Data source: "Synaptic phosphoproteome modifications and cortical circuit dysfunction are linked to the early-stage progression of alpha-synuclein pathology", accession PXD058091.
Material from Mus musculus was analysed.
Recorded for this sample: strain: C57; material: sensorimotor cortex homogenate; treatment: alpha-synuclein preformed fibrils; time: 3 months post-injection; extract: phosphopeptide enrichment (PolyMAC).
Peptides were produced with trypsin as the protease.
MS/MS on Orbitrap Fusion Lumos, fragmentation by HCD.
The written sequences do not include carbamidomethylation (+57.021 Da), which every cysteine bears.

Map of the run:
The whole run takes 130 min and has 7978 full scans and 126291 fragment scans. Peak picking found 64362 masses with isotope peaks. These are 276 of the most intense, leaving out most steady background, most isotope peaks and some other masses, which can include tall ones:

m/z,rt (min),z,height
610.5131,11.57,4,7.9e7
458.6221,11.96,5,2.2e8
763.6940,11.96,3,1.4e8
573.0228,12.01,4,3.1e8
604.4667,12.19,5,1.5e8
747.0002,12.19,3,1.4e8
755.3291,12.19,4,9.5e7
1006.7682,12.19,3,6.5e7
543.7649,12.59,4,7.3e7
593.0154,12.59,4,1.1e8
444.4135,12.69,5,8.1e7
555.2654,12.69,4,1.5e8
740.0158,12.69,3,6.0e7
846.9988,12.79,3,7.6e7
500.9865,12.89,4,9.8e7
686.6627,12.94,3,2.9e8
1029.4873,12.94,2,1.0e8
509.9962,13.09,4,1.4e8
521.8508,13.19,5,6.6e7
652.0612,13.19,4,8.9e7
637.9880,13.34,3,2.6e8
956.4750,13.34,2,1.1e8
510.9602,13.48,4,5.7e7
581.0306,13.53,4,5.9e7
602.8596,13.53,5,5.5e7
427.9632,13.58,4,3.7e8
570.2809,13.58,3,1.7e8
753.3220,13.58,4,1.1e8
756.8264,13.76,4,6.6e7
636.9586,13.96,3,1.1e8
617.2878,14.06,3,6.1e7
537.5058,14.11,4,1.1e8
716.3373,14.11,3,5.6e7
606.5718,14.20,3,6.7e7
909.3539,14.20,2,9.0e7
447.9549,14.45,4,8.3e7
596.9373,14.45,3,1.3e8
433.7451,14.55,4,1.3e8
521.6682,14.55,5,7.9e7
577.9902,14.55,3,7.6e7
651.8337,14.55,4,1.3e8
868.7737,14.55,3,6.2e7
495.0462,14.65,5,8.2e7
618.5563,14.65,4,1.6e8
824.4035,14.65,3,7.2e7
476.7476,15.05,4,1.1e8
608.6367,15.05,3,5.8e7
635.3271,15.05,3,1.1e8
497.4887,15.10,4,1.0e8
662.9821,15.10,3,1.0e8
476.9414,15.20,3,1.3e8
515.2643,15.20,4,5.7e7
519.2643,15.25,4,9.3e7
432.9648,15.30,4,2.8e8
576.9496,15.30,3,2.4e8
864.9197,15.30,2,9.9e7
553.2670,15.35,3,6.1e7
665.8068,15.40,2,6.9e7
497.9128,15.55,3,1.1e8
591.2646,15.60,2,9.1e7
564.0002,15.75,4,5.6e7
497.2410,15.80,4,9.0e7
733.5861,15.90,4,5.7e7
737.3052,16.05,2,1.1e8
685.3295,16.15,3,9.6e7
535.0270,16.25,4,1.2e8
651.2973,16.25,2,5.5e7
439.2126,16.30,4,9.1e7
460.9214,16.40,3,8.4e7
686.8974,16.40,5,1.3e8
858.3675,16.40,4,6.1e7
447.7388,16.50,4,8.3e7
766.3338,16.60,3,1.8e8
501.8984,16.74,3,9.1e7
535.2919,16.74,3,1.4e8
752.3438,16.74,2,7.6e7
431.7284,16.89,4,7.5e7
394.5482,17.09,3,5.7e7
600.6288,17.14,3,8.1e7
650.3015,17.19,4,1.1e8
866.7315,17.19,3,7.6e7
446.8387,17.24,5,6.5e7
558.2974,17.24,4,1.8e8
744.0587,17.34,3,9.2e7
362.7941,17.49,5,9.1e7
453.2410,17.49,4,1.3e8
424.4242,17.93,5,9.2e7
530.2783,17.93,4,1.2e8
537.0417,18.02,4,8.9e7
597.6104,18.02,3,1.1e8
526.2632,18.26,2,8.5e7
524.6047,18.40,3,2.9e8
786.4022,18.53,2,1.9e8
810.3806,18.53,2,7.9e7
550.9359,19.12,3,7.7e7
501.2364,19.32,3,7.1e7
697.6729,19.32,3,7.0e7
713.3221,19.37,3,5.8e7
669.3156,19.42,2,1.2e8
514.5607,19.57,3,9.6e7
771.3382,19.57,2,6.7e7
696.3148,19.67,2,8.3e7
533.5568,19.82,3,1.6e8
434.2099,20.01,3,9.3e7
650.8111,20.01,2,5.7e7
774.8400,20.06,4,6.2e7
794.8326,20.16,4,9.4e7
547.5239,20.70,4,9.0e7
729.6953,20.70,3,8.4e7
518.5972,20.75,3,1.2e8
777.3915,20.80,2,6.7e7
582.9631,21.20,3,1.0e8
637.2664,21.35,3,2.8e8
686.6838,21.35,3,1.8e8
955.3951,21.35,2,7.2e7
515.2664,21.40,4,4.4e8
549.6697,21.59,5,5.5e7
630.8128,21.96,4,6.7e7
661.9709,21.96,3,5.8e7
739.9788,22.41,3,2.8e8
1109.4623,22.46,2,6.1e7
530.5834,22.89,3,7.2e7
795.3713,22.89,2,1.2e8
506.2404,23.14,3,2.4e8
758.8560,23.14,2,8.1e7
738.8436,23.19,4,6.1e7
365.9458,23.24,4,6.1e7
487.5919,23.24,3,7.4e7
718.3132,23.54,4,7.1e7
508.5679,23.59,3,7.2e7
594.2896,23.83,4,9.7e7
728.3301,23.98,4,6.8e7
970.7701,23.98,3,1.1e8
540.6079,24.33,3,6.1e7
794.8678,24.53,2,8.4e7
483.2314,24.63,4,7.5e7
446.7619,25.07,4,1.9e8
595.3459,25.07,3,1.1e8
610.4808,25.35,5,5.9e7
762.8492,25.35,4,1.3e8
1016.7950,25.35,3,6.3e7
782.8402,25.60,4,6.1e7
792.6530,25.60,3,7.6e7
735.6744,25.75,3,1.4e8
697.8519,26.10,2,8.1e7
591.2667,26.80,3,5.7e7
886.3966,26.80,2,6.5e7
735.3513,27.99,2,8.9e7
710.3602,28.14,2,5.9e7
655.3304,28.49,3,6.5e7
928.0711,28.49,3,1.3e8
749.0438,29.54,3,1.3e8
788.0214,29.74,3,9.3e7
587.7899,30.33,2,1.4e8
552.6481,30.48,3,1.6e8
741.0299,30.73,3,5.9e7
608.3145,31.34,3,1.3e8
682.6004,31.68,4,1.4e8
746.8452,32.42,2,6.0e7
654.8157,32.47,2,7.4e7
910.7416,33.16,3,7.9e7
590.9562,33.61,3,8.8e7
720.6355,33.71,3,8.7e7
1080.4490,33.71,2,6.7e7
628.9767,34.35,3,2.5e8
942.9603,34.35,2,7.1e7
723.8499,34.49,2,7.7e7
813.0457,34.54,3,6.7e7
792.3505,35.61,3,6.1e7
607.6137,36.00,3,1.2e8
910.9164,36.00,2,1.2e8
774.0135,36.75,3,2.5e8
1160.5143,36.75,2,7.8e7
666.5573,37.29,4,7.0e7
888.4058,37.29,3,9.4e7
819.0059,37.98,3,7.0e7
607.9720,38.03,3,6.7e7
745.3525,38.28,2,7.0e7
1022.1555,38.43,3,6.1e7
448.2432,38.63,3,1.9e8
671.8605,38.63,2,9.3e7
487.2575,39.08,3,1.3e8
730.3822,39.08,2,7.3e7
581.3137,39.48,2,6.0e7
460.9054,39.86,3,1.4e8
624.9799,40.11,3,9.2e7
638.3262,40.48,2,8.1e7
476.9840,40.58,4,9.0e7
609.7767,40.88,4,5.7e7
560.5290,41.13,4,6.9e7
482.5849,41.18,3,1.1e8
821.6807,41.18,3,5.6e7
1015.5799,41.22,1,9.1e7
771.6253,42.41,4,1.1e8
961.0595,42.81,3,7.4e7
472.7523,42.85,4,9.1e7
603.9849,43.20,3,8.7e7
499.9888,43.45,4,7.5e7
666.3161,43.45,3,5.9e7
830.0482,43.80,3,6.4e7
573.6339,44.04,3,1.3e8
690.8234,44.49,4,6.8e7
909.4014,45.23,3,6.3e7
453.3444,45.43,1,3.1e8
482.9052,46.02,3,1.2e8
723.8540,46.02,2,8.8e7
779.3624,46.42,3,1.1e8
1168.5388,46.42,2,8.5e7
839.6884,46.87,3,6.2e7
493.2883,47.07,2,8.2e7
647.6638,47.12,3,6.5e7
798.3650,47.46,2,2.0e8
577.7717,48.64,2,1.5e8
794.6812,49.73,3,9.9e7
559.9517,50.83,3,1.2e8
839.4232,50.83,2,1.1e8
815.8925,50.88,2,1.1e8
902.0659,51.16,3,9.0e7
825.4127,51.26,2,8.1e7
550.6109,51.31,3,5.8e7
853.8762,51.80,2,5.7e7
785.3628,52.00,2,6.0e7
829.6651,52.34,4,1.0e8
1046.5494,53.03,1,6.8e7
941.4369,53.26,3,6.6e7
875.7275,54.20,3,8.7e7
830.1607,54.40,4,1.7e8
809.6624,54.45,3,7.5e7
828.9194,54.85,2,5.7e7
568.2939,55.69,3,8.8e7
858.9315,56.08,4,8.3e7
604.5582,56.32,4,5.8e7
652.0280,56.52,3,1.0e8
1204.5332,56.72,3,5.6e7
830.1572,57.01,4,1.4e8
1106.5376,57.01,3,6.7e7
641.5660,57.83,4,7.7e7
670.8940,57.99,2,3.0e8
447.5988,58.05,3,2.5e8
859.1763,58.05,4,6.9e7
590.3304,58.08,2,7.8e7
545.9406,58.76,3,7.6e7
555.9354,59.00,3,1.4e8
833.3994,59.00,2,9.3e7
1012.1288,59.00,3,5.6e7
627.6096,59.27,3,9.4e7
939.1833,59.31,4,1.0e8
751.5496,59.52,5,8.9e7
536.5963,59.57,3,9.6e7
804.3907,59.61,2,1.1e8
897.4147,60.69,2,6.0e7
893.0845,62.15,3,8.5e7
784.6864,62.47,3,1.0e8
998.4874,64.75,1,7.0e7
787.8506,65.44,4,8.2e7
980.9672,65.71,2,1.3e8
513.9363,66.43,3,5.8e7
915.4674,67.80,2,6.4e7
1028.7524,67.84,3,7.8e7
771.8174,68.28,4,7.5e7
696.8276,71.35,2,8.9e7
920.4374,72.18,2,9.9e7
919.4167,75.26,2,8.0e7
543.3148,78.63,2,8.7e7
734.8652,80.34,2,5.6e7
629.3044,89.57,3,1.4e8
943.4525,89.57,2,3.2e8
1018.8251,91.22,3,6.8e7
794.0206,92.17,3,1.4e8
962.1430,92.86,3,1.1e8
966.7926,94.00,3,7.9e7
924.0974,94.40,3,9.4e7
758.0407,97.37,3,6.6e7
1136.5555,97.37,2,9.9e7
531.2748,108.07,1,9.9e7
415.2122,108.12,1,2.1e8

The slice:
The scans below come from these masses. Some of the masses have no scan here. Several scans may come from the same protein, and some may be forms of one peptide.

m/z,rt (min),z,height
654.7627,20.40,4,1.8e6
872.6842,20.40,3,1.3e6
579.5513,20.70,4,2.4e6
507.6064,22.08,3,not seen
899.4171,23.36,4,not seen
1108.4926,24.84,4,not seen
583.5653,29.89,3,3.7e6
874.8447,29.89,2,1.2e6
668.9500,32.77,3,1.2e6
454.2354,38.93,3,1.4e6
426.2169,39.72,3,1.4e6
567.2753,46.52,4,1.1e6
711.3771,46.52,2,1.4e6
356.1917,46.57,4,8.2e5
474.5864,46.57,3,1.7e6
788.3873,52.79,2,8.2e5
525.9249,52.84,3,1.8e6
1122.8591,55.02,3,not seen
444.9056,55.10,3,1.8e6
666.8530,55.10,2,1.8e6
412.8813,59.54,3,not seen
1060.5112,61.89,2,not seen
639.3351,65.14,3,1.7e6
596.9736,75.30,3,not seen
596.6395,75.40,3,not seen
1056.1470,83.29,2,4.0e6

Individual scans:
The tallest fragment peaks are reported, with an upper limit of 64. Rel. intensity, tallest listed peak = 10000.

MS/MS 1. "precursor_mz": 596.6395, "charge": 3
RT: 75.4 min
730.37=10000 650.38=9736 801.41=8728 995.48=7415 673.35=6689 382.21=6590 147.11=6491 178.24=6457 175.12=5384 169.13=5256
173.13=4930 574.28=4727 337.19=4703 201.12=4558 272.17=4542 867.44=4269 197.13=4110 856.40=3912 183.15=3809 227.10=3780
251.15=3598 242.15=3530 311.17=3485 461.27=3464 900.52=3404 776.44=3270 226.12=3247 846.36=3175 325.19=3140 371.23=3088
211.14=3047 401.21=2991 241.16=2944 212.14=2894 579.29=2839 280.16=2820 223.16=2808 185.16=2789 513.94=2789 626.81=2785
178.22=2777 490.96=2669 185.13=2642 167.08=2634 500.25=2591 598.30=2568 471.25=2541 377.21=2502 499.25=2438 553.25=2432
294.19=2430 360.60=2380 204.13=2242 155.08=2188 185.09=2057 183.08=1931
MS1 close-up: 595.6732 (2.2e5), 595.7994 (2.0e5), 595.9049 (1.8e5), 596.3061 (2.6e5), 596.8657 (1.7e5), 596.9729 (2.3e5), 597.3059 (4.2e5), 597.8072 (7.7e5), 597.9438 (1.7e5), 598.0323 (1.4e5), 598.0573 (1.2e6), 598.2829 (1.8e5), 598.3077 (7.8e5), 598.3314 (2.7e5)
Peak annotations:
m/z 147.11: y1
m/z 204.13: y2
m/z 461.27: y5
m/z 673.35: y7
m/z 337.19: y7^2+
m/z 730.37: y8
m/z 801.41: y9
m/z 401.21: y9^2+
m/z 183.08: b2-NH3
m/z 382.21: b4-H3PO4
m/z 776.44: b8-H3PO4
m/z 856.40: b8-H2O
m/z 226.12: internal AGP
m/z 242.15: internal LAG
Putative peptide: AQS[Phospho]LPLPSLAGPDASVGK - medium or AQSLPLPS[Phospho]LAGPDASVGK - very low
The fragments leave the site open.

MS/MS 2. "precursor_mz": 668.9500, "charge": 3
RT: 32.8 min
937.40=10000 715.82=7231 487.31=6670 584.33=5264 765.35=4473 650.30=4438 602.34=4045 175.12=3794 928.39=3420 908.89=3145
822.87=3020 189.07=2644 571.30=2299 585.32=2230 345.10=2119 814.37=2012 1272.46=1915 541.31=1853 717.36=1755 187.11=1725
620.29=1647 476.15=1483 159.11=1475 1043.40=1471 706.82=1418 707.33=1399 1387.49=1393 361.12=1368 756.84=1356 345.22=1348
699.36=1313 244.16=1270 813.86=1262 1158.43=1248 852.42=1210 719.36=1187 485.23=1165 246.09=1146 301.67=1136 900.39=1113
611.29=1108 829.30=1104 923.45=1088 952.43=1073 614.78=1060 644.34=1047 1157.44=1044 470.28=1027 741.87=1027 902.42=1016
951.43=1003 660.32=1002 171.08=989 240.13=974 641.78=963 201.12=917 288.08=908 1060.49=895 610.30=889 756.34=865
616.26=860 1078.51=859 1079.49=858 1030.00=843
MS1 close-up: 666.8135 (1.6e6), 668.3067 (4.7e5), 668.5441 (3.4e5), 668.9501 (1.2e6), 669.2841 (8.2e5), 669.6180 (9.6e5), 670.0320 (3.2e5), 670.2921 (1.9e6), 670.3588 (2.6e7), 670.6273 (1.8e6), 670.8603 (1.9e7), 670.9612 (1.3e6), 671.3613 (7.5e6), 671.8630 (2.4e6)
Peak annotations:
m/z 175.12: y1
m/z 487.31: y4
m/z 244.16: y4^2+
m/z 602.34: y5
m/z 301.67: y5^2+
m/z 717.36: y6
m/z 485.23: y8^2+
m/z 614.78: y10^2+
m/z 650.30: y11^2+
m/z 715.82: y12^2+
m/z 765.35: y13^2+
m/z 822.87: y14^2+
m/z 908.89: y16^2+
m/z 937.40: y17^2+
m/z 189.07: b2
m/z 246.09: b3
m/z 361.12: b4
m/z 476.15: b5
m/z 470.28: y4-NH3
m/z 699.36: y6-H2O
m/z 951.43: y8-H2O
m/z 952.43: y8-NH3
m/z 641.78: y11-NH3^2+
m/z 706.82: y12-H2O^2+
m/z 756.34: y13-H2O^2+
m/z 756.84: y13-NH3^2+
m/z 813.86: y14-H2O^2+
m/z 288.08: internal GDD
m/z 345.10: internal GGDD
m/z 814.37: y14-H2O^2+ isotope
Putative peptide: MGGDDVMACVHDDN[Deamidated]GRVR - high

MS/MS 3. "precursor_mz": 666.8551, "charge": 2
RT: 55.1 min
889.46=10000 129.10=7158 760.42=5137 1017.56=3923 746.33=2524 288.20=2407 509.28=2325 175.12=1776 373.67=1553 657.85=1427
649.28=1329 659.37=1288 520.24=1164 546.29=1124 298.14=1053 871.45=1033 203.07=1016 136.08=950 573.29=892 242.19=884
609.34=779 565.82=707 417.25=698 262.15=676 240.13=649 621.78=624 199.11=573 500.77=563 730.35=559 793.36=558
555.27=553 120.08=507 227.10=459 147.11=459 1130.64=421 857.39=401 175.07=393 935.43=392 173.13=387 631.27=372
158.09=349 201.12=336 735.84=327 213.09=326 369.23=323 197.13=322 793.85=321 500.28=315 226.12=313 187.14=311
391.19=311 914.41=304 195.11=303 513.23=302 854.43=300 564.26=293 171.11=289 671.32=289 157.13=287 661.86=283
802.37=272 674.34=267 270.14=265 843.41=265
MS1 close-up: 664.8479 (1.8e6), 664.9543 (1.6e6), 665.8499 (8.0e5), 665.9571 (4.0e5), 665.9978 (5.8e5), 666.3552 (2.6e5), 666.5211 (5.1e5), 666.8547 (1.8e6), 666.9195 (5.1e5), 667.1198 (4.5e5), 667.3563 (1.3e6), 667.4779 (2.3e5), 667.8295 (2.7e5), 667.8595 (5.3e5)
Peak annotations:
m/z 175.12: y1
m/z 288.20: y2
m/z 417.25: y3
m/z 546.29: y4
m/z 659.37: y5
m/z 760.42: y6
m/z 889.46: y7
m/z 1017.56: y8
m/z 509.28: y8^2+
m/z 1130.64: y9
m/z 565.82: y9^2+
m/z 609.34: y10^2+
m/z 203.07: b2
m/z 573.29: b5
m/z 674.34: b6
m/z 158.09: y1-NH3
m/z 871.45: y7-H2O
m/z 500.28: y8-H2O^2+
m/z 500.77: y8-NH3^2+
m/z 298.14: b3-H2O
m/z 555.27: b5-H2O
m/z 175.07: a2
m/z 657.85: prec-H2O^2+
m/z 173.13: internal SL-CO
m/z 201.12: internal SL
m/z 242.19: internal LK
Putative peptide: DSLKETIEELR - high

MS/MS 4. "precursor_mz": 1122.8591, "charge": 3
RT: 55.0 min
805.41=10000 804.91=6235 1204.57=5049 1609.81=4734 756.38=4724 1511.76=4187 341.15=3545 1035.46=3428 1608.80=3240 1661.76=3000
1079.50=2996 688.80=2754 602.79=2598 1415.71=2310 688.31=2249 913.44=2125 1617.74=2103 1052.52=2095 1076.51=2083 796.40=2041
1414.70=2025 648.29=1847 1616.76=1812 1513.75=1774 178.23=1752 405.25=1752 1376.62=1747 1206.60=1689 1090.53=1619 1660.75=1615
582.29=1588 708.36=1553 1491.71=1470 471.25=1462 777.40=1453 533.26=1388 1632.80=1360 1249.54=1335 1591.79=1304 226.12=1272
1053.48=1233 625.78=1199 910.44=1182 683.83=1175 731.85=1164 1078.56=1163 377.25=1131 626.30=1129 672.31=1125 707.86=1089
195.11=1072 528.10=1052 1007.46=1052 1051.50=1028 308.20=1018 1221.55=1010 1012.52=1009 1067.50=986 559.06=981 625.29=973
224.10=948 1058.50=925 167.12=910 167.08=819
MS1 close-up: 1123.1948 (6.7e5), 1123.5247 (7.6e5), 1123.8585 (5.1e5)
Peak annotations:
m/z 533.26: y4
m/z 648.29: y5
m/z 913.44: y7
m/z 1204.57: y10
m/z 602.79: y10^2+
m/z 1414.70: y12
m/z 707.86: y12^2+
m/z 1511.76: y13
m/z 756.38: y13^2+
m/z 1608.80: y14
m/z 804.91: y14^2+
m/z 1591.79: y14-NH3
m/z 796.40: y14-NH3^2+
m/z 308.20: internal PPL
m/z 341.15: internal PQD
m/z 405.25: internal PPPL
m/z 582.29: internal PQDLQ
m/z 708.36: y12^2+ isotope
m/z 805.41: y14^2+ isotope
m/z 1415.71: y12 isotope
m/z 1609.81: y14 isotope
Putative peptide: TS[Phospho]PGEERGPWPQDLQPPPLPGHHKDEQEK - medium or T[Phospho]SPGEERGPWPQDLQPPPLPGHHKDEQEK - very low
The fragments leave the site open.

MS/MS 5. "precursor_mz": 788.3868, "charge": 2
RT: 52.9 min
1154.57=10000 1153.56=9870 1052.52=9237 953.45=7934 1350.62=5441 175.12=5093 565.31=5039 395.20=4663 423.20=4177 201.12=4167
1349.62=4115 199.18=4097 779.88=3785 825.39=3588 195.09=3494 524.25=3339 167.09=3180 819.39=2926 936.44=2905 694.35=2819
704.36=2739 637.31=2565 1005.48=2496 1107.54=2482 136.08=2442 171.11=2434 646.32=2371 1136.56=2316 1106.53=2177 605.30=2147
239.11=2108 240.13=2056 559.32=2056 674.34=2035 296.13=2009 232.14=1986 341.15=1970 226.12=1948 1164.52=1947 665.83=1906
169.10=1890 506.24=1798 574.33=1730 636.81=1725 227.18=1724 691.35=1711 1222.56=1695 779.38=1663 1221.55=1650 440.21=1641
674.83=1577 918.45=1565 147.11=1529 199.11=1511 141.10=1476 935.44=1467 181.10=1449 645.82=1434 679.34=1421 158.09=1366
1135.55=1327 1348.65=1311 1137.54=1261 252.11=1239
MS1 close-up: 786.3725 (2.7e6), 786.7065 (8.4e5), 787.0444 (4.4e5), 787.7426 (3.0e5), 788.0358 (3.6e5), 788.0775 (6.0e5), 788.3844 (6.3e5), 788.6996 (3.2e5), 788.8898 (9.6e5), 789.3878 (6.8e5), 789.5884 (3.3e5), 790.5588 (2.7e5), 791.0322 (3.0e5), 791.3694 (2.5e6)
Peak annotations:
m/z 175.12: y1
m/z 232.14: y2
m/z 565.31: y5
m/z 694.35: y6
m/z 825.39: y7
m/z 953.45: y8
m/z 1052.52: y9
m/z 1153.56: y10
m/z 645.82: y11^2+
m/z 674.34: y12^2+
m/z 423.20: b4
m/z 524.25: b5
m/z 506.24: b9^2+
m/z 158.09: y1-NH3
m/z 935.44: y8-H2O
m/z 936.44: y8-NH3
m/z 1135.55: y10-H2O
m/z 1136.56: y10-NH3
m/z 636.81: y11-H2O^2+
m/z 637.31: y11-NH3^2+
m/z 665.83: y12-NH3^2+
m/z 605.30: b6-H2O
m/z 201.12: a2
m/z 395.20: a4
m/z 779.38: prec-H2O^2+
m/z 779.88: prec-NH3^2+
m/z 167.09: internal GH-CO
m/z 171.11: internal LG
m/z 195.09: internal GH
m/z 239.11: internal HT
m/z 296.13: internal GHT
m/z 136.08: immonium Y
m/z 1154.57: y10 isotope
Putative peptide: DLGHTVQMEGYLGR - high
Probable second peptide in the scan: ILGADTSVDLEETGR (2+), giving b2 227.18, y6 704.36, y7 819.39, y8 918.45, y9 1005.48, y10 1106.53, y13 1349.62

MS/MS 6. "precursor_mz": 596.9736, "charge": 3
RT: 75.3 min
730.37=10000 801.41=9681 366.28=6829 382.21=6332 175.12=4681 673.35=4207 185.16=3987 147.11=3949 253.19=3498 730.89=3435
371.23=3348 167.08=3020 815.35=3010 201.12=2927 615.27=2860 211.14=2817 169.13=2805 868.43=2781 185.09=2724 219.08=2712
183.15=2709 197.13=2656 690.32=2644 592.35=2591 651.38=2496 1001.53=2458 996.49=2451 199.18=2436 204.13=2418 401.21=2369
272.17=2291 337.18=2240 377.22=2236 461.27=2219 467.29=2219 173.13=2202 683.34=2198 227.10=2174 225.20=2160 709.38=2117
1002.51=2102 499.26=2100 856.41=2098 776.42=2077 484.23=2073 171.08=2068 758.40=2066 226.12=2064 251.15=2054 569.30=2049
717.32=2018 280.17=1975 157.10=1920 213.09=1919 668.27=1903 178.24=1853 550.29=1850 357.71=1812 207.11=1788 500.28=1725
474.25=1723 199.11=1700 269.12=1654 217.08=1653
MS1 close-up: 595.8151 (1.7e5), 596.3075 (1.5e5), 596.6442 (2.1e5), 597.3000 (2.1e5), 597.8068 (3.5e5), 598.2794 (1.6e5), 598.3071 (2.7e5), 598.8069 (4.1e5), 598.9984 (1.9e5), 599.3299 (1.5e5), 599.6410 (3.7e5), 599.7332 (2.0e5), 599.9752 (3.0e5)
Peak annotations:
m/z 147.11: y1
m/z 204.13: y2
m/z 461.27: y5
m/z 673.35: y7
m/z 337.18: y7^2+
m/z 730.37: y8
m/z 801.41: y9
m/z 401.21: y9^2+
m/z 1001.53: y11
m/z 690.32: b6
m/z 269.12: b3-H3PO4
m/z 382.21: b4-H3PO4
m/z 592.35: b6-H3PO4
m/z 226.12: internal AGP
Putative peptide: AQS[Phospho]LPLPSLAGPDASVGK via the M+1 peak - high

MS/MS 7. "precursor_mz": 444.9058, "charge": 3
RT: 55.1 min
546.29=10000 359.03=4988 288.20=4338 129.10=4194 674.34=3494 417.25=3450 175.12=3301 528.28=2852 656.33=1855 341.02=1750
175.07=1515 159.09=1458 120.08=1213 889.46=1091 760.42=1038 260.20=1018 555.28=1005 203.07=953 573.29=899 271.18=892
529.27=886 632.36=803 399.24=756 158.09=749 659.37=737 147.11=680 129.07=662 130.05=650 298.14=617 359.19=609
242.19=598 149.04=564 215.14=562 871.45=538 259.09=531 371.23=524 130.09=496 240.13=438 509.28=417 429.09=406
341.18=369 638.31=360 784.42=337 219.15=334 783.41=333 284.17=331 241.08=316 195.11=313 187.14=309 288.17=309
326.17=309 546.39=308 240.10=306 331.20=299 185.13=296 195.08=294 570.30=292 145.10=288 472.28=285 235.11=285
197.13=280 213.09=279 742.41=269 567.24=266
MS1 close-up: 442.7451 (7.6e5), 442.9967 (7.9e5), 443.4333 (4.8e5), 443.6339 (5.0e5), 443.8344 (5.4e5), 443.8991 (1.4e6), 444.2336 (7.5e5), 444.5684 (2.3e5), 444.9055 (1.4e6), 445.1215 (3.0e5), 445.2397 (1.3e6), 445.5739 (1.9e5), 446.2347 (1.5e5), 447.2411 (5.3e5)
Same neutral mass as scan 3, in a different charge state and at about the same time. Shared peaks include that scan's y1, y2, y3, y4, y5, y6, y7 and y8^2+.
Peak annotations:
m/z 175.12: y1
m/z 288.20: y2
m/z 417.25: y3
m/z 546.29: y4
m/z 659.37: y5
m/z 760.42: y6
m/z 889.46: y7
m/z 509.28: y8^2+
m/z 203.07: b2
m/z 573.29: b5
m/z 674.34: b6
m/z 158.09: y1-NH3
m/z 271.18: y2-NH3
m/z 399.24: y3-H2O
m/z 528.28: y4-H2O
m/z 742.41: y6-H2O
m/z 871.45: y7-H2O
m/z 298.14: b3-H2O
m/z 555.28: b5-H2O
m/z 656.33: b6-H2O
m/z 175.07: a2
m/z 187.14: internal TI-CO
m/z 197.13: internal TI-H2O
m/z 215.14: internal TI
m/z 241.08: internal EE-H2O
m/z 242.19: internal LK
m/z 259.09: internal EE
m/z 341.18: internal KET-H2O
m/z 359.19: internal KET
m/z 371.23: internal LKE
m/z 472.28: internal LKET
Putative peptide: DSLKETIEELR - high

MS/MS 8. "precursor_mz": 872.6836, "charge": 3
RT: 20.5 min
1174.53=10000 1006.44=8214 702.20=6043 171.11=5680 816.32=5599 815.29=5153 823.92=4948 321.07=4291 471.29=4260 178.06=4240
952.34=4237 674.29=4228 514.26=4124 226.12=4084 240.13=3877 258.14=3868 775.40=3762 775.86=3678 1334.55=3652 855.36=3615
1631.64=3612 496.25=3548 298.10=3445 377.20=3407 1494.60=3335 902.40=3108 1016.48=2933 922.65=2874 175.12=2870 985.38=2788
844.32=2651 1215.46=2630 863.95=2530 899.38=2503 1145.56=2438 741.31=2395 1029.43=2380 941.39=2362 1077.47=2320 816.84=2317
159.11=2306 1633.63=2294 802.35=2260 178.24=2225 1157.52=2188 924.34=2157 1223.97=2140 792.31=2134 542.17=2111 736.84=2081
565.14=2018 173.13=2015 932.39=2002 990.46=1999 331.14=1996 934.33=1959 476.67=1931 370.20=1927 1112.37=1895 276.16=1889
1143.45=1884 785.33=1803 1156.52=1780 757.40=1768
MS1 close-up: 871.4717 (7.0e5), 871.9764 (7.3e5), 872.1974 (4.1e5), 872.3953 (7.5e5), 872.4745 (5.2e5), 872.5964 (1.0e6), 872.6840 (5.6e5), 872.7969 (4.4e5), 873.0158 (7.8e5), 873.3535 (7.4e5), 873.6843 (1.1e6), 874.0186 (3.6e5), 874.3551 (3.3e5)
Peak annotations:
m/z 276.16: y2
m/z 377.20: y3
m/z 514.26: y4
m/z 674.29: y5
m/z 802.35: y6
m/z 1006.44: y8
m/z 1077.47: y9
m/z 1174.53: y10
m/z 1334.55: y11
m/z 1494.60: y12
m/z 1631.64: y13
m/z 816.32: y13^2+
m/z 941.39: y15^2+
m/z 1143.45: y18^2+
m/z 171.11: b2
m/z 331.14: b3
m/z 985.38: b8
m/z 258.14: y2-H2O
m/z 496.25: y4-H2O
m/z 785.33: y6-NH3
m/z 932.39: y7-NH3
m/z 1156.52: y10-H2O
m/z 1157.52: y10-NH3
m/z 226.12: internal PAG
m/z 298.10: internal HC
m/z 321.07: internal CC
m/z 542.17: internal CEDH
m/z 565.14: internal CCED
Putative peptide: AVCCEDHIHCCPAGFQCHTEK - high

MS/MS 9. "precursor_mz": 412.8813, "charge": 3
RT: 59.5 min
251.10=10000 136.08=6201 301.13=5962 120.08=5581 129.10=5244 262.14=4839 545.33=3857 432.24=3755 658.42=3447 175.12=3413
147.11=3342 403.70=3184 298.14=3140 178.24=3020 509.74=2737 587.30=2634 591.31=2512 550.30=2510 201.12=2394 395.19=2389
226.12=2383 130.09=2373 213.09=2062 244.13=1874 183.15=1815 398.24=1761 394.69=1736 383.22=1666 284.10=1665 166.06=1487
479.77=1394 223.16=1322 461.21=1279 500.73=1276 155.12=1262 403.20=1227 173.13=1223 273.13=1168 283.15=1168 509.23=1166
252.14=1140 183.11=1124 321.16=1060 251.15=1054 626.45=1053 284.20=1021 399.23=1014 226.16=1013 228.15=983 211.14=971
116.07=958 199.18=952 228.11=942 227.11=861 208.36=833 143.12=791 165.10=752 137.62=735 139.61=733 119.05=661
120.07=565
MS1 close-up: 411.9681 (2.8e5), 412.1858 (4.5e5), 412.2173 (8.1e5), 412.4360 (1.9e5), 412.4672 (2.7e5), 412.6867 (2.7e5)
Peak annotations:
m/z 147.11: y1
m/z 262.14: y2
m/z 432.24: y4
m/z 545.33: y5
m/z 658.42: y6
m/z 398.24: y7^2+
m/z 479.77: y8^2+
m/z 403.20: b6^2+
m/z 129.10: y1-H2O
m/z 130.09: y1-NH3
m/z 244.13: y2-H2O
m/z 251.10: a2
m/z 284.20: internal ILG
m/z 136.08: immonium Y
Putative peptide: DYYHILGIDK - high

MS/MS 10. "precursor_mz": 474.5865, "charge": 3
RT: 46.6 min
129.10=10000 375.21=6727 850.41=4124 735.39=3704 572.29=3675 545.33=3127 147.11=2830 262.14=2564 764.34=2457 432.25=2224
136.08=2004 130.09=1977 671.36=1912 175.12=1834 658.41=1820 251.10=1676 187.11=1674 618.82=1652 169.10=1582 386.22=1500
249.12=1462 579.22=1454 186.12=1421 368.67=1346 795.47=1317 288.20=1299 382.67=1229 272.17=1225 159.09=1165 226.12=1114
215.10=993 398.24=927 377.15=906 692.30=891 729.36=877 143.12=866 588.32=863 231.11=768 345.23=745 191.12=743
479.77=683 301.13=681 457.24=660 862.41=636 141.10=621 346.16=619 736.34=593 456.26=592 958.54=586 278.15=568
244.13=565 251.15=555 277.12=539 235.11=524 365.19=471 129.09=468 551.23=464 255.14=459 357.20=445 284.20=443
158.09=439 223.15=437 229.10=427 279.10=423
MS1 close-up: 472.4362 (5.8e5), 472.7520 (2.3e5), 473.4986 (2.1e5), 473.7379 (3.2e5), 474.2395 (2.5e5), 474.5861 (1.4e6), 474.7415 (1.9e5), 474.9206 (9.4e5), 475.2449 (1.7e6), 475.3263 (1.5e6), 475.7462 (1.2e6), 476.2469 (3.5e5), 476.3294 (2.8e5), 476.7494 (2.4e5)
Compared with scan 9, this peptide measures about 185.12 Da heavier. Shared peaks include that scan's y1, y2, y4, y5, y6, y7^2+ and y8^2+.
Peak annotations:
m/z 147.11: y1
m/z 262.14: y2
m/z 432.25: y4
m/z 545.33: y5
m/z 658.41: y6
m/z 795.47: y7
m/z 398.24: y7^2+
m/z 958.54: y8
m/z 479.77: y8^2+
m/z 618.82: y10^2+
m/z 186.12: b2
m/z 764.34: b6
m/z 382.67: b6^2+
m/z 129.10: y1-H2O
m/z 130.09: y1-NH3
m/z 244.13: y2-H2O
m/z 169.10: b2-NH3
m/z 572.29: b10-NH3^2+
m/z 736.34: a6
m/z 284.20: internal ILG
m/z 579.22: internal DYYH
m/z 136.08: immonium Y
Putative peptide: GKDYYHILGIDK - high
Probable second peptide in the scan: VDFNVPMK (2+), giving b2 215.10, y2 278.15, y3 375.21, y5 588.32, y6 735.39, y7 850.41

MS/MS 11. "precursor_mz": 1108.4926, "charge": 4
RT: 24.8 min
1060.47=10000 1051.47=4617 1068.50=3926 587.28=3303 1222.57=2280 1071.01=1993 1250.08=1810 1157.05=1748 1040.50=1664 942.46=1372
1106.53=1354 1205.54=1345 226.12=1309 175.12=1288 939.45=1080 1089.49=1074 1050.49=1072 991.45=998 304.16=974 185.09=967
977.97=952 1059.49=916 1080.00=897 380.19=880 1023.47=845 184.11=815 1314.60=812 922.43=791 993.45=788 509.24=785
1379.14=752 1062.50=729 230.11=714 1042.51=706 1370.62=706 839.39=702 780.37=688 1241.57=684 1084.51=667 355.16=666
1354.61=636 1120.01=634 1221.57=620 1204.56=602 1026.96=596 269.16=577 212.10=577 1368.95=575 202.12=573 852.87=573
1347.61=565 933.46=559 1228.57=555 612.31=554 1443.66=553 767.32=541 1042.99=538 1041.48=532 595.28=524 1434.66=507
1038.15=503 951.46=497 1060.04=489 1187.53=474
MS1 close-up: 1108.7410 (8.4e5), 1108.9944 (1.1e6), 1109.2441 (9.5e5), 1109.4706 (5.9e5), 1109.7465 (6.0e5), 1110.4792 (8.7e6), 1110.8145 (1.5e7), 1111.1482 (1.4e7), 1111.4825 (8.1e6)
Peak annotations:
m/z 175.12: y1
m/z 304.16: y2
m/z 587.28: y5
m/z 991.45: y17^2+
m/z 1026.96: y18^2+
m/z 1120.01: y20^2+
m/z 230.11: b2
m/z 612.31: b5
m/z 939.45: b8
m/z 1068.50: b9
m/z 1222.57: b11
m/z 942.46: y17-H3PO4^2+
m/z 977.97: y18-H3PO4^2+
m/z 1071.01: y20-H3PO4^2+
m/z 1106.53: y21-H3PO4^2+
m/z 1157.05: y22-H3PO4^2+
m/z 1221.57: y23-H3PO4^2+
m/z 1250.08: y24-H3PO4^2+
m/z 1379.14: y26-H3PO4^2+
m/z 1443.66: y27-H3PO4^2+
m/z 212.10: b2-H2O
m/z 595.28: b5-NH3
m/z 922.43: b8-NH3
m/z 1050.49: b9-H2O
m/z 1051.47: b9-NH3
m/z 1204.56: b11-H2O
m/z 1205.54: b11-NH3
m/z 202.12: a2
m/z 1040.50: a9
m/z 226.12: internal PQ
m/z 355.16: internal PQE
m/z 380.19: internal PGPQ
m/z 509.24: internal PGPQE
Putative peptide: QTPERPTEEPGPQEEEGETAGEAPQVHHAATERTS[Phospho]PGEER - medium or QTPERPTEEPGPQEEEGETAGEAPQVHHAATERT[Phospho]SPGEER - very low or QTPERPTEEPGPQEEEGETAGEAPQVHHAAT[Phospho]ERTSPGEER - very low
The fragments leave the site open.

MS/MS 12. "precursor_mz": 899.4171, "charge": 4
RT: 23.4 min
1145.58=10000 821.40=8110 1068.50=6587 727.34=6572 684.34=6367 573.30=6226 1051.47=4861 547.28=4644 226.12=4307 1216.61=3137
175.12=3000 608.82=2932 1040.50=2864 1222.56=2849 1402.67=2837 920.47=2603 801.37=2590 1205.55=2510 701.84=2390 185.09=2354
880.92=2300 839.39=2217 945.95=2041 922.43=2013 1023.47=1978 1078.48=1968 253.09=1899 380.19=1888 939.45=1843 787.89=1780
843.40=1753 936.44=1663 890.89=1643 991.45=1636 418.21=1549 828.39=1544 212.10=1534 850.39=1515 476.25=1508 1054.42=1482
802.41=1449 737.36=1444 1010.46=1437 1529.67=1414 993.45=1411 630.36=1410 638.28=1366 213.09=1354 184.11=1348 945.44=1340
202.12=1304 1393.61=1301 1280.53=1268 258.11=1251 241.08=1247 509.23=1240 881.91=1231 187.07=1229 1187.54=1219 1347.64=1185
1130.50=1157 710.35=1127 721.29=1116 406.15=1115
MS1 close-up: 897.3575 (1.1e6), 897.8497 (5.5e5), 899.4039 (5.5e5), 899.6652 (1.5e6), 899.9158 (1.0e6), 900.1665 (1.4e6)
Peak annotations:
m/z 175.12: y1
m/z 476.25: y4
m/z 547.28: y5
m/z 684.34: y6
m/z 821.40: y7
m/z 920.47: y8
m/z 1145.58: y10
m/z 573.30: y10^2+
m/z 1216.61: y11
m/z 608.82: y11^2+
m/z 1402.67: y13
m/z 701.84: y13^2+
m/z 737.36: y14^2+
m/z 787.89: y15^2+
m/z 880.92: y17^2+
m/z 945.44: y18^2+
m/z 939.45: b8
m/z 1068.50: b9
m/z 1222.56: b11
m/z 843.40: y16-H2O^2+
m/z 936.44: y18-H2O^2+
m/z 212.10: b2-H2O
m/z 213.09: b2-NH3
m/z 922.43: b8-NH3
m/z 1051.47: b9-NH3
m/z 1205.55: b11-NH3
m/z 202.12: a2
m/z 1040.50: a9
m/z 187.07: internal EG
m/z 226.12: internal PQ
m/z 258.11: internal QE
m/z 380.19: internal PGPQ
m/z 509.23: internal PGPQE
m/z 638.28: internal PGPQEE
m/z 945.95: y18^2+ isotope
Putative peptide: QTPERPTEEPGPQEEEGETAGEAPQVHHAATER - high

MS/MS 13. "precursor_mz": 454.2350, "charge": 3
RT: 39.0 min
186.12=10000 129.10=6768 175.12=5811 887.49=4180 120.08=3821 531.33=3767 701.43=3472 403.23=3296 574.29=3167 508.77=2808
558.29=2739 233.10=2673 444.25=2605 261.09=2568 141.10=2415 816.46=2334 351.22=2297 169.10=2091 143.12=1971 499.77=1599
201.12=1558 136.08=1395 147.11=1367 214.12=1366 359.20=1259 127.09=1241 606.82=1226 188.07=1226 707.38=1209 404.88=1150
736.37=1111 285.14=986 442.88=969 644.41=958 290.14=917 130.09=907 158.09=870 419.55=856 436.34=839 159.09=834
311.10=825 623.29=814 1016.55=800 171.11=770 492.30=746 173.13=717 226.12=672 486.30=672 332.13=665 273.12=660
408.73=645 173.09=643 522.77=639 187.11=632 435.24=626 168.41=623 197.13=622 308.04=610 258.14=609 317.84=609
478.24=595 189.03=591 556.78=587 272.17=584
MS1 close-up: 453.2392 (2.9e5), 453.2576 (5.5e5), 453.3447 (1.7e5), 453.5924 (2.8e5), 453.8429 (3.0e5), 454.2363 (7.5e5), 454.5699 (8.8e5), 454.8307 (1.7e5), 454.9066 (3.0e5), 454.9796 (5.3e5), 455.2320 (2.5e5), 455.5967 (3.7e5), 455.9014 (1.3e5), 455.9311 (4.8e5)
Peak annotations:
m/z 175.12: y1
m/z 290.14: y2
m/z 403.23: y3
m/z 531.33: y4
m/z 644.41: y5
m/z 701.43: y6
m/z 351.22: y6^2+
m/z 816.46: y7
m/z 887.49: y8
m/z 444.25: y8^2+
m/z 1016.55: y9
m/z 508.77: y9^2+
m/z 574.29: y10^2+
m/z 214.12: b2
m/z 158.09: y1-NH3
m/z 273.12: y2-NH3
m/z 435.24: y8-H2O^2+
m/z 499.77: y9-H2O^2+
m/z 186.12: a2
m/z 143.12: internal GI-CO
m/z 171.11: internal GI
m/z 233.10: internal ME-CO
m/z 261.09: internal ME
m/z 332.13: internal MEA
Putative peptide: NVMEADGIKLDR - high

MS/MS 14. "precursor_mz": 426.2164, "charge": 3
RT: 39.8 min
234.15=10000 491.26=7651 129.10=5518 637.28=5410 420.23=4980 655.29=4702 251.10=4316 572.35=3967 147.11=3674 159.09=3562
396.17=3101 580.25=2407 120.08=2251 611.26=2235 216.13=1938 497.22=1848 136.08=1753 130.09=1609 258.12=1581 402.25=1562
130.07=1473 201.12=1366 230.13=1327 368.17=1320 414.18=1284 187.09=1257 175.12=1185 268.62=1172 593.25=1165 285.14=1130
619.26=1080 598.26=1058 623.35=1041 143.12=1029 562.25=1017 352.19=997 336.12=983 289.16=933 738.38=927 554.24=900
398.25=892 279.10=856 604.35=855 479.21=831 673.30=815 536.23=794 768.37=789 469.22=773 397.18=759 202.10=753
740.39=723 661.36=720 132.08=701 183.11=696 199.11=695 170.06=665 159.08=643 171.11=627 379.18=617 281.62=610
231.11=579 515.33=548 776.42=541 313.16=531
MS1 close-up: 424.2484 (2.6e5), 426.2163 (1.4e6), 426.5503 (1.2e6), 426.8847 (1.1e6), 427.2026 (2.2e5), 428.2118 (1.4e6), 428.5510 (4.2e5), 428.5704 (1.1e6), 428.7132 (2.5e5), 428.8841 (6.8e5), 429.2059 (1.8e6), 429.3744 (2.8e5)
Peak annotations:
m/z 147.11: y1
m/z 234.15: y2
m/z 420.23: y3
m/z 491.26: y4
m/z 604.35: y5
m/z 661.36: y6
m/z 414.18: b3
m/z 673.30: b6
m/z 129.10: y1-H2O
m/z 130.09: y1-NH3
m/z 216.13: y2-H2O
m/z 202.10: y3-NH3^2+
m/z 396.17: b3-H2O
m/z 497.22: b4-H2O
m/z 598.26: b5-H2O
m/z 655.29: b6-H2O
m/z 768.37: b7-H2O
m/z 143.12: internal GL-CO
m/z 159.08: internal TG
m/z 171.11: internal GL
m/z 230.13: internal AW-CO
m/z 258.12: internal AW
m/z 285.14: internal FH
m/z 120.08: immonium F
m/z 159.09: immonium W
Putative peptide: EFHTTGLAWSK - high

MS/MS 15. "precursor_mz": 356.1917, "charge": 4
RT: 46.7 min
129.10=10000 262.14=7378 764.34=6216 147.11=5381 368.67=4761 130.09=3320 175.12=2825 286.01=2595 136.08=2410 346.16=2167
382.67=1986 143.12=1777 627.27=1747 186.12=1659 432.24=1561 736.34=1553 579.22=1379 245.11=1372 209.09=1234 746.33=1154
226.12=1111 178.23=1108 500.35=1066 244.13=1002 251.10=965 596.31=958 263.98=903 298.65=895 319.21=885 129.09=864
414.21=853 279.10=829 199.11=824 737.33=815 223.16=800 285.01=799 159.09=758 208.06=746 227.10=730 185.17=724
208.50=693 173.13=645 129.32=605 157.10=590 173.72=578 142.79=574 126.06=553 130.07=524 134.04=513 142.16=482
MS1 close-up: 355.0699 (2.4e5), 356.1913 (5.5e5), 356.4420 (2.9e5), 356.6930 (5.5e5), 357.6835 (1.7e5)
The same neutral mass as scan 10, at another charge and at about the same time. Shared peaks include that scan's b2, b6, b6^2+, y1, y2 and y4.
Peak annotations:
m/z 147.11: y1
m/z 262.14: y2
m/z 432.24: y4
m/z 186.12: b2
m/z 627.27: b5
m/z 764.34: b6
m/z 382.67: b6^2+
m/z 129.10: y1-H2O
m/z 130.09: y1-NH3
m/z 244.13: y2-H2O
m/z 245.11: y2-NH3
m/z 746.33: b6-H2O
m/z 736.34: a6
m/z 251.10: internal DY-CO
m/z 279.10: internal DY
m/z 414.21: internal YHI
m/z 579.22: internal DYYH
m/z 136.08: immonium Y
Putative peptide: GKDYYHILGIDK - high

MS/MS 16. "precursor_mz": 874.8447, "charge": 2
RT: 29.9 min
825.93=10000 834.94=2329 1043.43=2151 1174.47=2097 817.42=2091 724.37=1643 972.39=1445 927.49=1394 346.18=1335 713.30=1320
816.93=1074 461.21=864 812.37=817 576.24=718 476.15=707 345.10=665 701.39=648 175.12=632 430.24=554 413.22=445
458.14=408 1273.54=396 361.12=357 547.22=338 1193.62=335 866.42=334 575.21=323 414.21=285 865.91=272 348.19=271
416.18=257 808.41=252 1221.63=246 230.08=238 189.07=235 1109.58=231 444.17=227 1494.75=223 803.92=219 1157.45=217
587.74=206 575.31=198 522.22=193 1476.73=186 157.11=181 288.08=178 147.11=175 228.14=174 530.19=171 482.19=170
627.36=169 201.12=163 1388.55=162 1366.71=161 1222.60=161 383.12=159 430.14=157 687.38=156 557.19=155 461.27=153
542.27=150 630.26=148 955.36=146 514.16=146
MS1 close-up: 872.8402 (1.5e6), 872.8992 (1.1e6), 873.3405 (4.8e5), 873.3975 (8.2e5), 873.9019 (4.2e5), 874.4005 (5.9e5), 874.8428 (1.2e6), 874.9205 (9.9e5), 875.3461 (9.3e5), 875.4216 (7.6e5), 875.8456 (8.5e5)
Against scan 2, the neutral mass is about 256.15 Da lighter. The peaks in common include that scan's b2, b4, b5 and y1. Moved by the same mass, divided by the ion's charge: scan 2's y5 to 346.18 (y3 here), y6 to 461.21 (y4 here), y11^2+ to 522.22 (y9^2+ here), y12^2+ to 587.74 (y10^2+ here).
Peak annotations:
m/z 175.12: y1
m/z 346.18: y3
m/z 461.21: y4
m/z 576.24: y5
m/z 713.30: y6
m/z 812.37: y7
m/z 972.39: y8
m/z 1043.43: y9
m/z 522.22: y9^2+
m/z 1174.47: y10
m/z 587.74: y10^2+
m/z 1273.54: y11
m/z 189.07: b2
m/z 361.12: b4
m/z 476.15: b5
m/z 575.21: b6
m/z 157.11: y1-H2O
m/z 955.36: y8-NH3
m/z 1157.45: y10-NH3
m/z 458.14: b5-H2O
m/z 547.22: a6
m/z 230.08: internal GGD
m/z 288.08: internal GDD
m/z 345.10: internal DDN
Putative peptide: MGGDDVMACVHDDNGR - high

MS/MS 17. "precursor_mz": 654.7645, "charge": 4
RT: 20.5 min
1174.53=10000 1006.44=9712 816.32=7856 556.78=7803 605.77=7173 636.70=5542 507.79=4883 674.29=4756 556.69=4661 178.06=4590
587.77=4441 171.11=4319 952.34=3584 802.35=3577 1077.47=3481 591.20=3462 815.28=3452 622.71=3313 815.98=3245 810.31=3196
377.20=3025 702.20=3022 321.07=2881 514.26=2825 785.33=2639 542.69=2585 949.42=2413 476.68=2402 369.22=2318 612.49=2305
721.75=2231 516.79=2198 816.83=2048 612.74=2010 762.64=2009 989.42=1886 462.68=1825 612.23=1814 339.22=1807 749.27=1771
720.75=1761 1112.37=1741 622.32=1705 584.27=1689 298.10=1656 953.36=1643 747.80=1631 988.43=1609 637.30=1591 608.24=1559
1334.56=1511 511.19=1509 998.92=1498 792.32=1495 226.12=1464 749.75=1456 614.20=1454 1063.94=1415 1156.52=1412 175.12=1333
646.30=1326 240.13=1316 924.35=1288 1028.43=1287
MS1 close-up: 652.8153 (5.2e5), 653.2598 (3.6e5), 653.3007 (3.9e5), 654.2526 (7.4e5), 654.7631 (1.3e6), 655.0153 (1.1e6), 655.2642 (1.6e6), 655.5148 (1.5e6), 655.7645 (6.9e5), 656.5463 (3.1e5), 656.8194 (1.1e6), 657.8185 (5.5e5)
The same neutral mass as scan 8, at another charge and at about the same time. The peaks in common include that scan's y3, y4, y5, y6, y8, y9, y10 and y11.
Peak annotations:
m/z 377.20: y3
m/z 514.26: y4
m/z 674.29: y5
m/z 802.35: y6
m/z 949.42: y7
m/z 1006.44: y8
m/z 1077.47: y9
m/z 1174.53: y10
m/z 587.77: y10^2+
m/z 1334.56: y11
m/z 747.80: y12^2+
m/z 998.92: y16^2+
m/z 762.64: y18^3+
m/z 815.98: y19^3+
m/z 612.23: y19^4+
m/z 171.11: b2
m/z 721.75: b11^2+
m/z 785.33: y6-NH3
m/z 988.43: y8-H2O
m/z 989.42: y8-NH3
m/z 1156.52: y10-H2O
m/z 226.12: internal PAG
m/z 298.10: internal HC
m/z 321.07: internal CC
m/z 612.49: y19^4+ isotope
m/z 612.74: y19^4+ 2nd isotope
m/z 816.32: y19^3+ isotope
Putative peptide: AVCCEDHIHCCPAGFQCHTEK - high

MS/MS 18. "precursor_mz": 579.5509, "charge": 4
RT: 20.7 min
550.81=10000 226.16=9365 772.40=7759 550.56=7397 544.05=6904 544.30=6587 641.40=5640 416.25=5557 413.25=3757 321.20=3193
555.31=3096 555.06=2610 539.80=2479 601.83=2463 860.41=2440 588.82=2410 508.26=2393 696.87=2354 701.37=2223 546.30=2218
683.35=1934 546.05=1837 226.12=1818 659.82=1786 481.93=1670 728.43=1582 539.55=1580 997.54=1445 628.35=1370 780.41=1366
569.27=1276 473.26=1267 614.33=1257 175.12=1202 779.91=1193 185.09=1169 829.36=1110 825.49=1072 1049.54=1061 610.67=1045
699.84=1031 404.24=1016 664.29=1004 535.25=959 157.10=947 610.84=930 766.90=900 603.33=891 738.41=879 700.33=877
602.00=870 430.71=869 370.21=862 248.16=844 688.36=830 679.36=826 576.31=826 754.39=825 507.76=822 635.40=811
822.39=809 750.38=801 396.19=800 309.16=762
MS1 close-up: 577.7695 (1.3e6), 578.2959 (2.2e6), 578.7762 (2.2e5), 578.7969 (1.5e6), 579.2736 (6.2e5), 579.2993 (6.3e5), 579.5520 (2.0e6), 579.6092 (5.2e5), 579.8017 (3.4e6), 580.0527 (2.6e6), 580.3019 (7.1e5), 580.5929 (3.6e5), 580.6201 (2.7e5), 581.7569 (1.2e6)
Peak annotations:
m/z 248.16: y2
m/z 416.25: y4
m/z 641.40: y6
m/z 321.20: y6^2+
m/z 728.43: y7
m/z 825.49: y8
m/z 413.25: y8^2+
m/z 659.82: y12^2+
m/z 370.21: b4
m/z 614.33: b6
m/z 701.37: b7
m/z 772.40: b8
m/z 997.54: b10
m/z 404.24: y8-H2O^2+
m/z 610.84: y12-H3PO4^2+
m/z 683.35: b7-H2O
m/z 754.39: b8-H2O
m/z 603.33: b12-NH3^2+
m/z 696.87: b14-H3PO4^2+
m/z 555.06: prec-H3PO4^4+
m/z 628.35: internal PKPFSA
m/z 555.31: prec-H3PO4^4+ isotope
Putative peptide: SGPKPFSAPKPQTS[Phospho]PSPKPATK - medium or SGPKPFSAPKPQT[Phospho]SPSPKPATK - very low
The fragments leave the site open.

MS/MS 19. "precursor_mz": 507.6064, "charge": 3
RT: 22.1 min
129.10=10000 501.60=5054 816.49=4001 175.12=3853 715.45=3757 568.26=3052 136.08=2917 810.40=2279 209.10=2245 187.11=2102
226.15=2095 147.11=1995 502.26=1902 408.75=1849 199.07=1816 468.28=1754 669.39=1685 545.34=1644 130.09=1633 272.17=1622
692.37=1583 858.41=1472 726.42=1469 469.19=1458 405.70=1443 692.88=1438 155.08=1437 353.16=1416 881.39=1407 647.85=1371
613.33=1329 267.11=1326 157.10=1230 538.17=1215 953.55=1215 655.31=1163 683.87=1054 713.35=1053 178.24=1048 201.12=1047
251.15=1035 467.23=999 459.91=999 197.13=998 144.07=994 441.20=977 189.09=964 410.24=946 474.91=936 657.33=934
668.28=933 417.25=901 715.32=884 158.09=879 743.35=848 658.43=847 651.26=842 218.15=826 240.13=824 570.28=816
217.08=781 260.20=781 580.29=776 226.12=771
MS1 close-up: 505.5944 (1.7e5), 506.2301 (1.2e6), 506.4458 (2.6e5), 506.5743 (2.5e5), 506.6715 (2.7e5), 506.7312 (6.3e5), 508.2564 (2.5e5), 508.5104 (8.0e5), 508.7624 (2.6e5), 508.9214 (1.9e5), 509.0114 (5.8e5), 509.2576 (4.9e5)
Peak annotations:
m/z 175.12: y1
m/z 417.25: y3
m/z 545.34: y4
m/z 658.43: y5
m/z 715.45: y6
m/z 816.49: y7
m/z 408.75: y7^2+
m/z 953.55: y8
m/z 692.37: y12^2+
m/z 209.10: b2
m/z 469.19: b4
m/z 568.26: b5
m/z 353.16: b6^2+
m/z 158.09: y1-NH3
m/z 468.28: y8-H2O^2+
m/z 647.85: y11-H2O^2+
m/z 683.87: y12-NH3^2+
m/z 501.60: prec-H2O^3+
Putative peptide: HAEMVHTGLKLER - high

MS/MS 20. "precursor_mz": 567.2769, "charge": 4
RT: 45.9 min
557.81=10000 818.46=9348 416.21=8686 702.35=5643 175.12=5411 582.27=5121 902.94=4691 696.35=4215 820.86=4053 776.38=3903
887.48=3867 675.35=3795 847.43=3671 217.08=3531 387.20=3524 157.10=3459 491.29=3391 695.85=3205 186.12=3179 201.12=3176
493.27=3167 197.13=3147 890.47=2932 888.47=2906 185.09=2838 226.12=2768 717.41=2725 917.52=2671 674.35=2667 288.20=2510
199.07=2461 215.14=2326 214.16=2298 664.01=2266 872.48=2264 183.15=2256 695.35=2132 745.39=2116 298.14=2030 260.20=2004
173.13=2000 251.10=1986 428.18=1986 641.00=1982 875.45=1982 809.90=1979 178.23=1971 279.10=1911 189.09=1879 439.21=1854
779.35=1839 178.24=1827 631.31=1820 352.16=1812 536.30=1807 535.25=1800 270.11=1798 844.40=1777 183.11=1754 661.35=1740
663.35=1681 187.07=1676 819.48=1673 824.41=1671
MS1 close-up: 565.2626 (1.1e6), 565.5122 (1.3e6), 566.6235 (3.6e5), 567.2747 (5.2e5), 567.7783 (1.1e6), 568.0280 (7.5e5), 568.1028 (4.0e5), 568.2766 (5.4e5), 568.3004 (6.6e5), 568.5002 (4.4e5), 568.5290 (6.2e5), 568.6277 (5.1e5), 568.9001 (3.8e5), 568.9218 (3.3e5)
Peak annotations: nothing assigned
Putative peptide: no reliable match

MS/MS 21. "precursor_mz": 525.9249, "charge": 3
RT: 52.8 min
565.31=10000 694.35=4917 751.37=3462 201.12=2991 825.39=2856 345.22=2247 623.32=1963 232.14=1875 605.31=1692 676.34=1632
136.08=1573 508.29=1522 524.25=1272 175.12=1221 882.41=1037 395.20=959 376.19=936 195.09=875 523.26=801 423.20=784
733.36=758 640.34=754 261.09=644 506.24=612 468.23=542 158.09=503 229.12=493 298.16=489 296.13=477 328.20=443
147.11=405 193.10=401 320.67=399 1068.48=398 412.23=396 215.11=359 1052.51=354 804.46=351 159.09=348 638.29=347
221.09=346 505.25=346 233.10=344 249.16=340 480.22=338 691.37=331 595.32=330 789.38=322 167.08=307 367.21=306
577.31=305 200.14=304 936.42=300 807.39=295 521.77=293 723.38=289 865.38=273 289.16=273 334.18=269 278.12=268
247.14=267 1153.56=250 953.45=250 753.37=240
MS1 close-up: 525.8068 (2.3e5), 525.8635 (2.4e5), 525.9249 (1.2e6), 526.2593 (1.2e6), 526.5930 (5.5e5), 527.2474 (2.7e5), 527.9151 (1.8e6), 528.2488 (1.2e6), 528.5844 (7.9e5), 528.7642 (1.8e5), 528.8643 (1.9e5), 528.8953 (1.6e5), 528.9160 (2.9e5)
The same neutral mass as scan 5, at another charge and at about the same time. The peaks in common include scan 5's b5, y1, y2, y5, y6, y7, y8 and y10.
Peak annotations:
m/z 175.12: y1
m/z 232.14: y2
m/z 345.22: y3
m/z 508.29: y4
m/z 565.31: y5
m/z 694.35: y6
m/z 825.39: y7
m/z 953.45: y8
m/z 1153.56: y10
m/z 229.12: b2
m/z 423.20: b4
m/z 524.25: b5
m/z 623.32: b6
m/z 751.37: b7
m/z 376.19: b7^2+
m/z 882.41: b8
m/z 1068.48: b10
m/z 158.09: y1-NH3
m/z 215.11: y2-NH3
m/z 328.20: y3-NH3
m/z 676.34: y6-H2O
m/z 807.39: y7-H2O
m/z 936.42: y8-NH3
m/z 605.31: b6-H2O
m/z 733.36: b7-H2O
m/z 865.38: b8-NH3
m/z 201.12: a2
m/z 595.32: a6
m/z 723.38: a7
m/z 193.10: internal GY-CO
m/z 195.09: internal GH
m/z 221.09: internal GY
m/z 233.10: internal ME-CO
m/z 261.09: internal ME
m/z 278.12: internal GHT-H2O
m/z 296.13: internal GHT
m/z 334.18: internal GYL
m/z 136.08: immonium Y
Putative peptide: DLGHTVQMEGYLGR - high

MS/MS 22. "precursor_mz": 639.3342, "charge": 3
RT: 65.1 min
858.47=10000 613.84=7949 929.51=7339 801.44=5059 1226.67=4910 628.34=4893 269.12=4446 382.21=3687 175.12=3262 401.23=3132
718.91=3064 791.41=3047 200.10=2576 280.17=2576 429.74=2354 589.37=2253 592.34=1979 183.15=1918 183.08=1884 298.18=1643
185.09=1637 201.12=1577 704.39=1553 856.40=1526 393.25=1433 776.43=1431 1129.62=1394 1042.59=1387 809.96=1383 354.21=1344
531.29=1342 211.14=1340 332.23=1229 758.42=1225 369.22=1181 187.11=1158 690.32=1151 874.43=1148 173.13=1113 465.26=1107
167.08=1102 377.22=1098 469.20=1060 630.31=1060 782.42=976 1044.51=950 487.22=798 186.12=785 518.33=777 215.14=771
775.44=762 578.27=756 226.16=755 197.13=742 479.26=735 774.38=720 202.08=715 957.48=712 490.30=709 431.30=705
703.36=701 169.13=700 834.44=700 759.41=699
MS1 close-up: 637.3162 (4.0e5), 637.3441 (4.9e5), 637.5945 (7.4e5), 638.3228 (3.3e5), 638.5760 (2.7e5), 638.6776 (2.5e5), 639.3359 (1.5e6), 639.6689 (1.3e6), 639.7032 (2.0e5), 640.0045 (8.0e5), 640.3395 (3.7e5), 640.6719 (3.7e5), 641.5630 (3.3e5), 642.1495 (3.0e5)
Peak annotations:
m/z 332.23: y3
m/z 431.30: y4
m/z 518.33: y5
m/z 589.37: y6
m/z 704.39: y7
m/z 801.44: y8
m/z 401.23: y8^2+
m/z 858.47: y9
m/z 429.74: y9^2+
m/z 929.51: y10
m/z 465.26: y10^2+
m/z 1042.59: y11
m/z 1129.62: y12
m/z 1226.67: y13
m/z 613.84: y13^2+
m/z 718.91: y15^2+
m/z 775.44: y16^2+
m/z 200.10: b2
m/z 690.32: b6
m/z 809.96: y17-H3PO4^2+
m/z 183.08: b2-NH3
m/z 269.12: b3-H3PO4
m/z 382.21: b4-H3PO4
m/z 479.26: b5-H3PO4
m/z 592.34: b6-H3PO4
m/z 776.43: b8-H3PO4
m/z 856.40: b8-H2O
m/z 167.08: internal PS-H2O
m/z 173.13: internal SL-CO
m/z 183.15: internal LP-CO
m/z 185.09: internal PS
m/z 186.12: internal GK
m/z 187.11: internal SV
m/z 201.12: internal SL
m/z 211.14: internal LP
m/z 280.17: internal LPS-H2O
m/z 298.18: internal LPS
m/z 369.22: internal PSLA
Putative peptide: AQS[Phospho]LPLPSLAGPDASVGKK - high

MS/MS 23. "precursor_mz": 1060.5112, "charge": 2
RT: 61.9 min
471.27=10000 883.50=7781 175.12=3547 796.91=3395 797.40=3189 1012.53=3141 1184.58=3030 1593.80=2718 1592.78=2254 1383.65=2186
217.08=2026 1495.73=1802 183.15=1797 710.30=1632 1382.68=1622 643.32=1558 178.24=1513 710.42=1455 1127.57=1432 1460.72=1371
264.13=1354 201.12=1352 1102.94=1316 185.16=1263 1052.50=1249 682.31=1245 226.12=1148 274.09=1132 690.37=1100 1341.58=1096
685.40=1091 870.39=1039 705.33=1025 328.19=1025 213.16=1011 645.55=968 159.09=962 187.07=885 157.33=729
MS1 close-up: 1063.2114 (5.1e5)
Peak annotations:
m/z 175.12: y1
m/z 471.27: y4
m/z 685.40: y6
m/z 883.50: y8
m/z 1012.53: y9
m/z 1127.57: y10
m/z 1184.58: y11
m/z 213.16: b2
m/z 328.19: b3
m/z 1495.73: y14-H3PO4
m/z 1592.78: y15-H3PO4
m/z 796.91: y15-H3PO4^2+
m/z 185.16: a2
m/z 187.07: internal EG
m/z 217.08: internal DT
Putative peptide: VLDTPLS[Phospho]EGDEPTTLPAQR via the M+1 peak - fairly high

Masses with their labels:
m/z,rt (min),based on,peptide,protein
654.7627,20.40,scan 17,AVCCEDHIHCCPAGFQCHTEK,Grn
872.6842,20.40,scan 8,AVCCEDHIHCCPAGFQCHTEK,Grn
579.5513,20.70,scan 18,SGPKPFSAPKPQTS[Phospho]PSPKPATK (site uncertain),Cap1
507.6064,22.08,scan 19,HAEMVHTGLKLER,Cap1
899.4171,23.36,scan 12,QTPERPTEEPGPQEEEGETAGEAPQVHHAATER,Sptb
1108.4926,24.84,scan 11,QTPERPTEEPGPQEEEGETAGEAPQVHHAATERTS[Phospho]PGEER (site uncertain),Sptb
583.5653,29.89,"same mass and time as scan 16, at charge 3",MGGDDVMACVHDDNGR,Frrs1l
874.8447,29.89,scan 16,MGGDDVMACVHDDNGR,Frrs1l
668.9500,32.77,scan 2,MGGDDVMACVHDDN[Deamidated]GRVR,Frrs1l
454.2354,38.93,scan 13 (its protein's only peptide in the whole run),NVMEADGIKLDR,Dgke (rests on one peptide)
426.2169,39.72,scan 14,EFHTTGLAWSK,Cap1
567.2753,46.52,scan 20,unknown,-
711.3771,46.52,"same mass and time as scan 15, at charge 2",GKDYYHILGIDK,Dnajb4
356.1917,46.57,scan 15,GKDYYHILGIDK,Dnajb4
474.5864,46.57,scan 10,GKDYYHILGIDK,Dnajb4
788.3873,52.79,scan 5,DLGHTVQMEGYLGR,Sptb
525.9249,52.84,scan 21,DLGHTVQMEGYLGR,Sptb
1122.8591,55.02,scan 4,TS[Phospho]PGEERGPWPQDLQPPPLPGHHKDEQEK (site uncertain),Sptb
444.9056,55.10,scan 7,DSLKETIEELR,Hook3
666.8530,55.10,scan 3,DSLKETIEELR,Hook3
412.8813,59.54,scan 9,DYYHILGIDK,Dnajb4
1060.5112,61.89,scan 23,VLDTPLS[Phospho]EGDEPTTLPAQR via the M+1 peak,Sptb
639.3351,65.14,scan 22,AQS[Phospho]LPLPSLAGPDASVGKK,Sptb
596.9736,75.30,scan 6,AQS[Phospho]LPLPSLAGPDASVGK via the M+1 peak,Sptb
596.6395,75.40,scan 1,AQS[Phospho]LPLPSLAGPDASVGK (site uncertain),Sptb
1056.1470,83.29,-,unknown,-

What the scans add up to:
- Scans 1, 4, 5, 6, 11, 12, 21, 22 and 23: 7 peptides of Spectrin beta chain (Sptb, Q3UGX2). These scans cover residues 2080-2141, 2156-2188 and 2298-2316 of its 2329 residues.
- Scans 2 and 16: 2 peptides of DOMON domain-containing protein FRRS1L (Frrs1l, B1AXV0). These scans cover residues 154-171 of its 293 residues.
- Scans 9, 10 and 15: 2 peptides of DnaJ homolog subfamily B member 4 (Dnajb4, Q9D832). These scans cover residues 2-13 of its 337 residues.
- Scans 14, 18 and 19: 3 peptides of Adenylyl cyclase-associated protein 1 (Cap1, P40124). These scans cover residues 71-83, 198-208 and 294-315 of its 474 residues.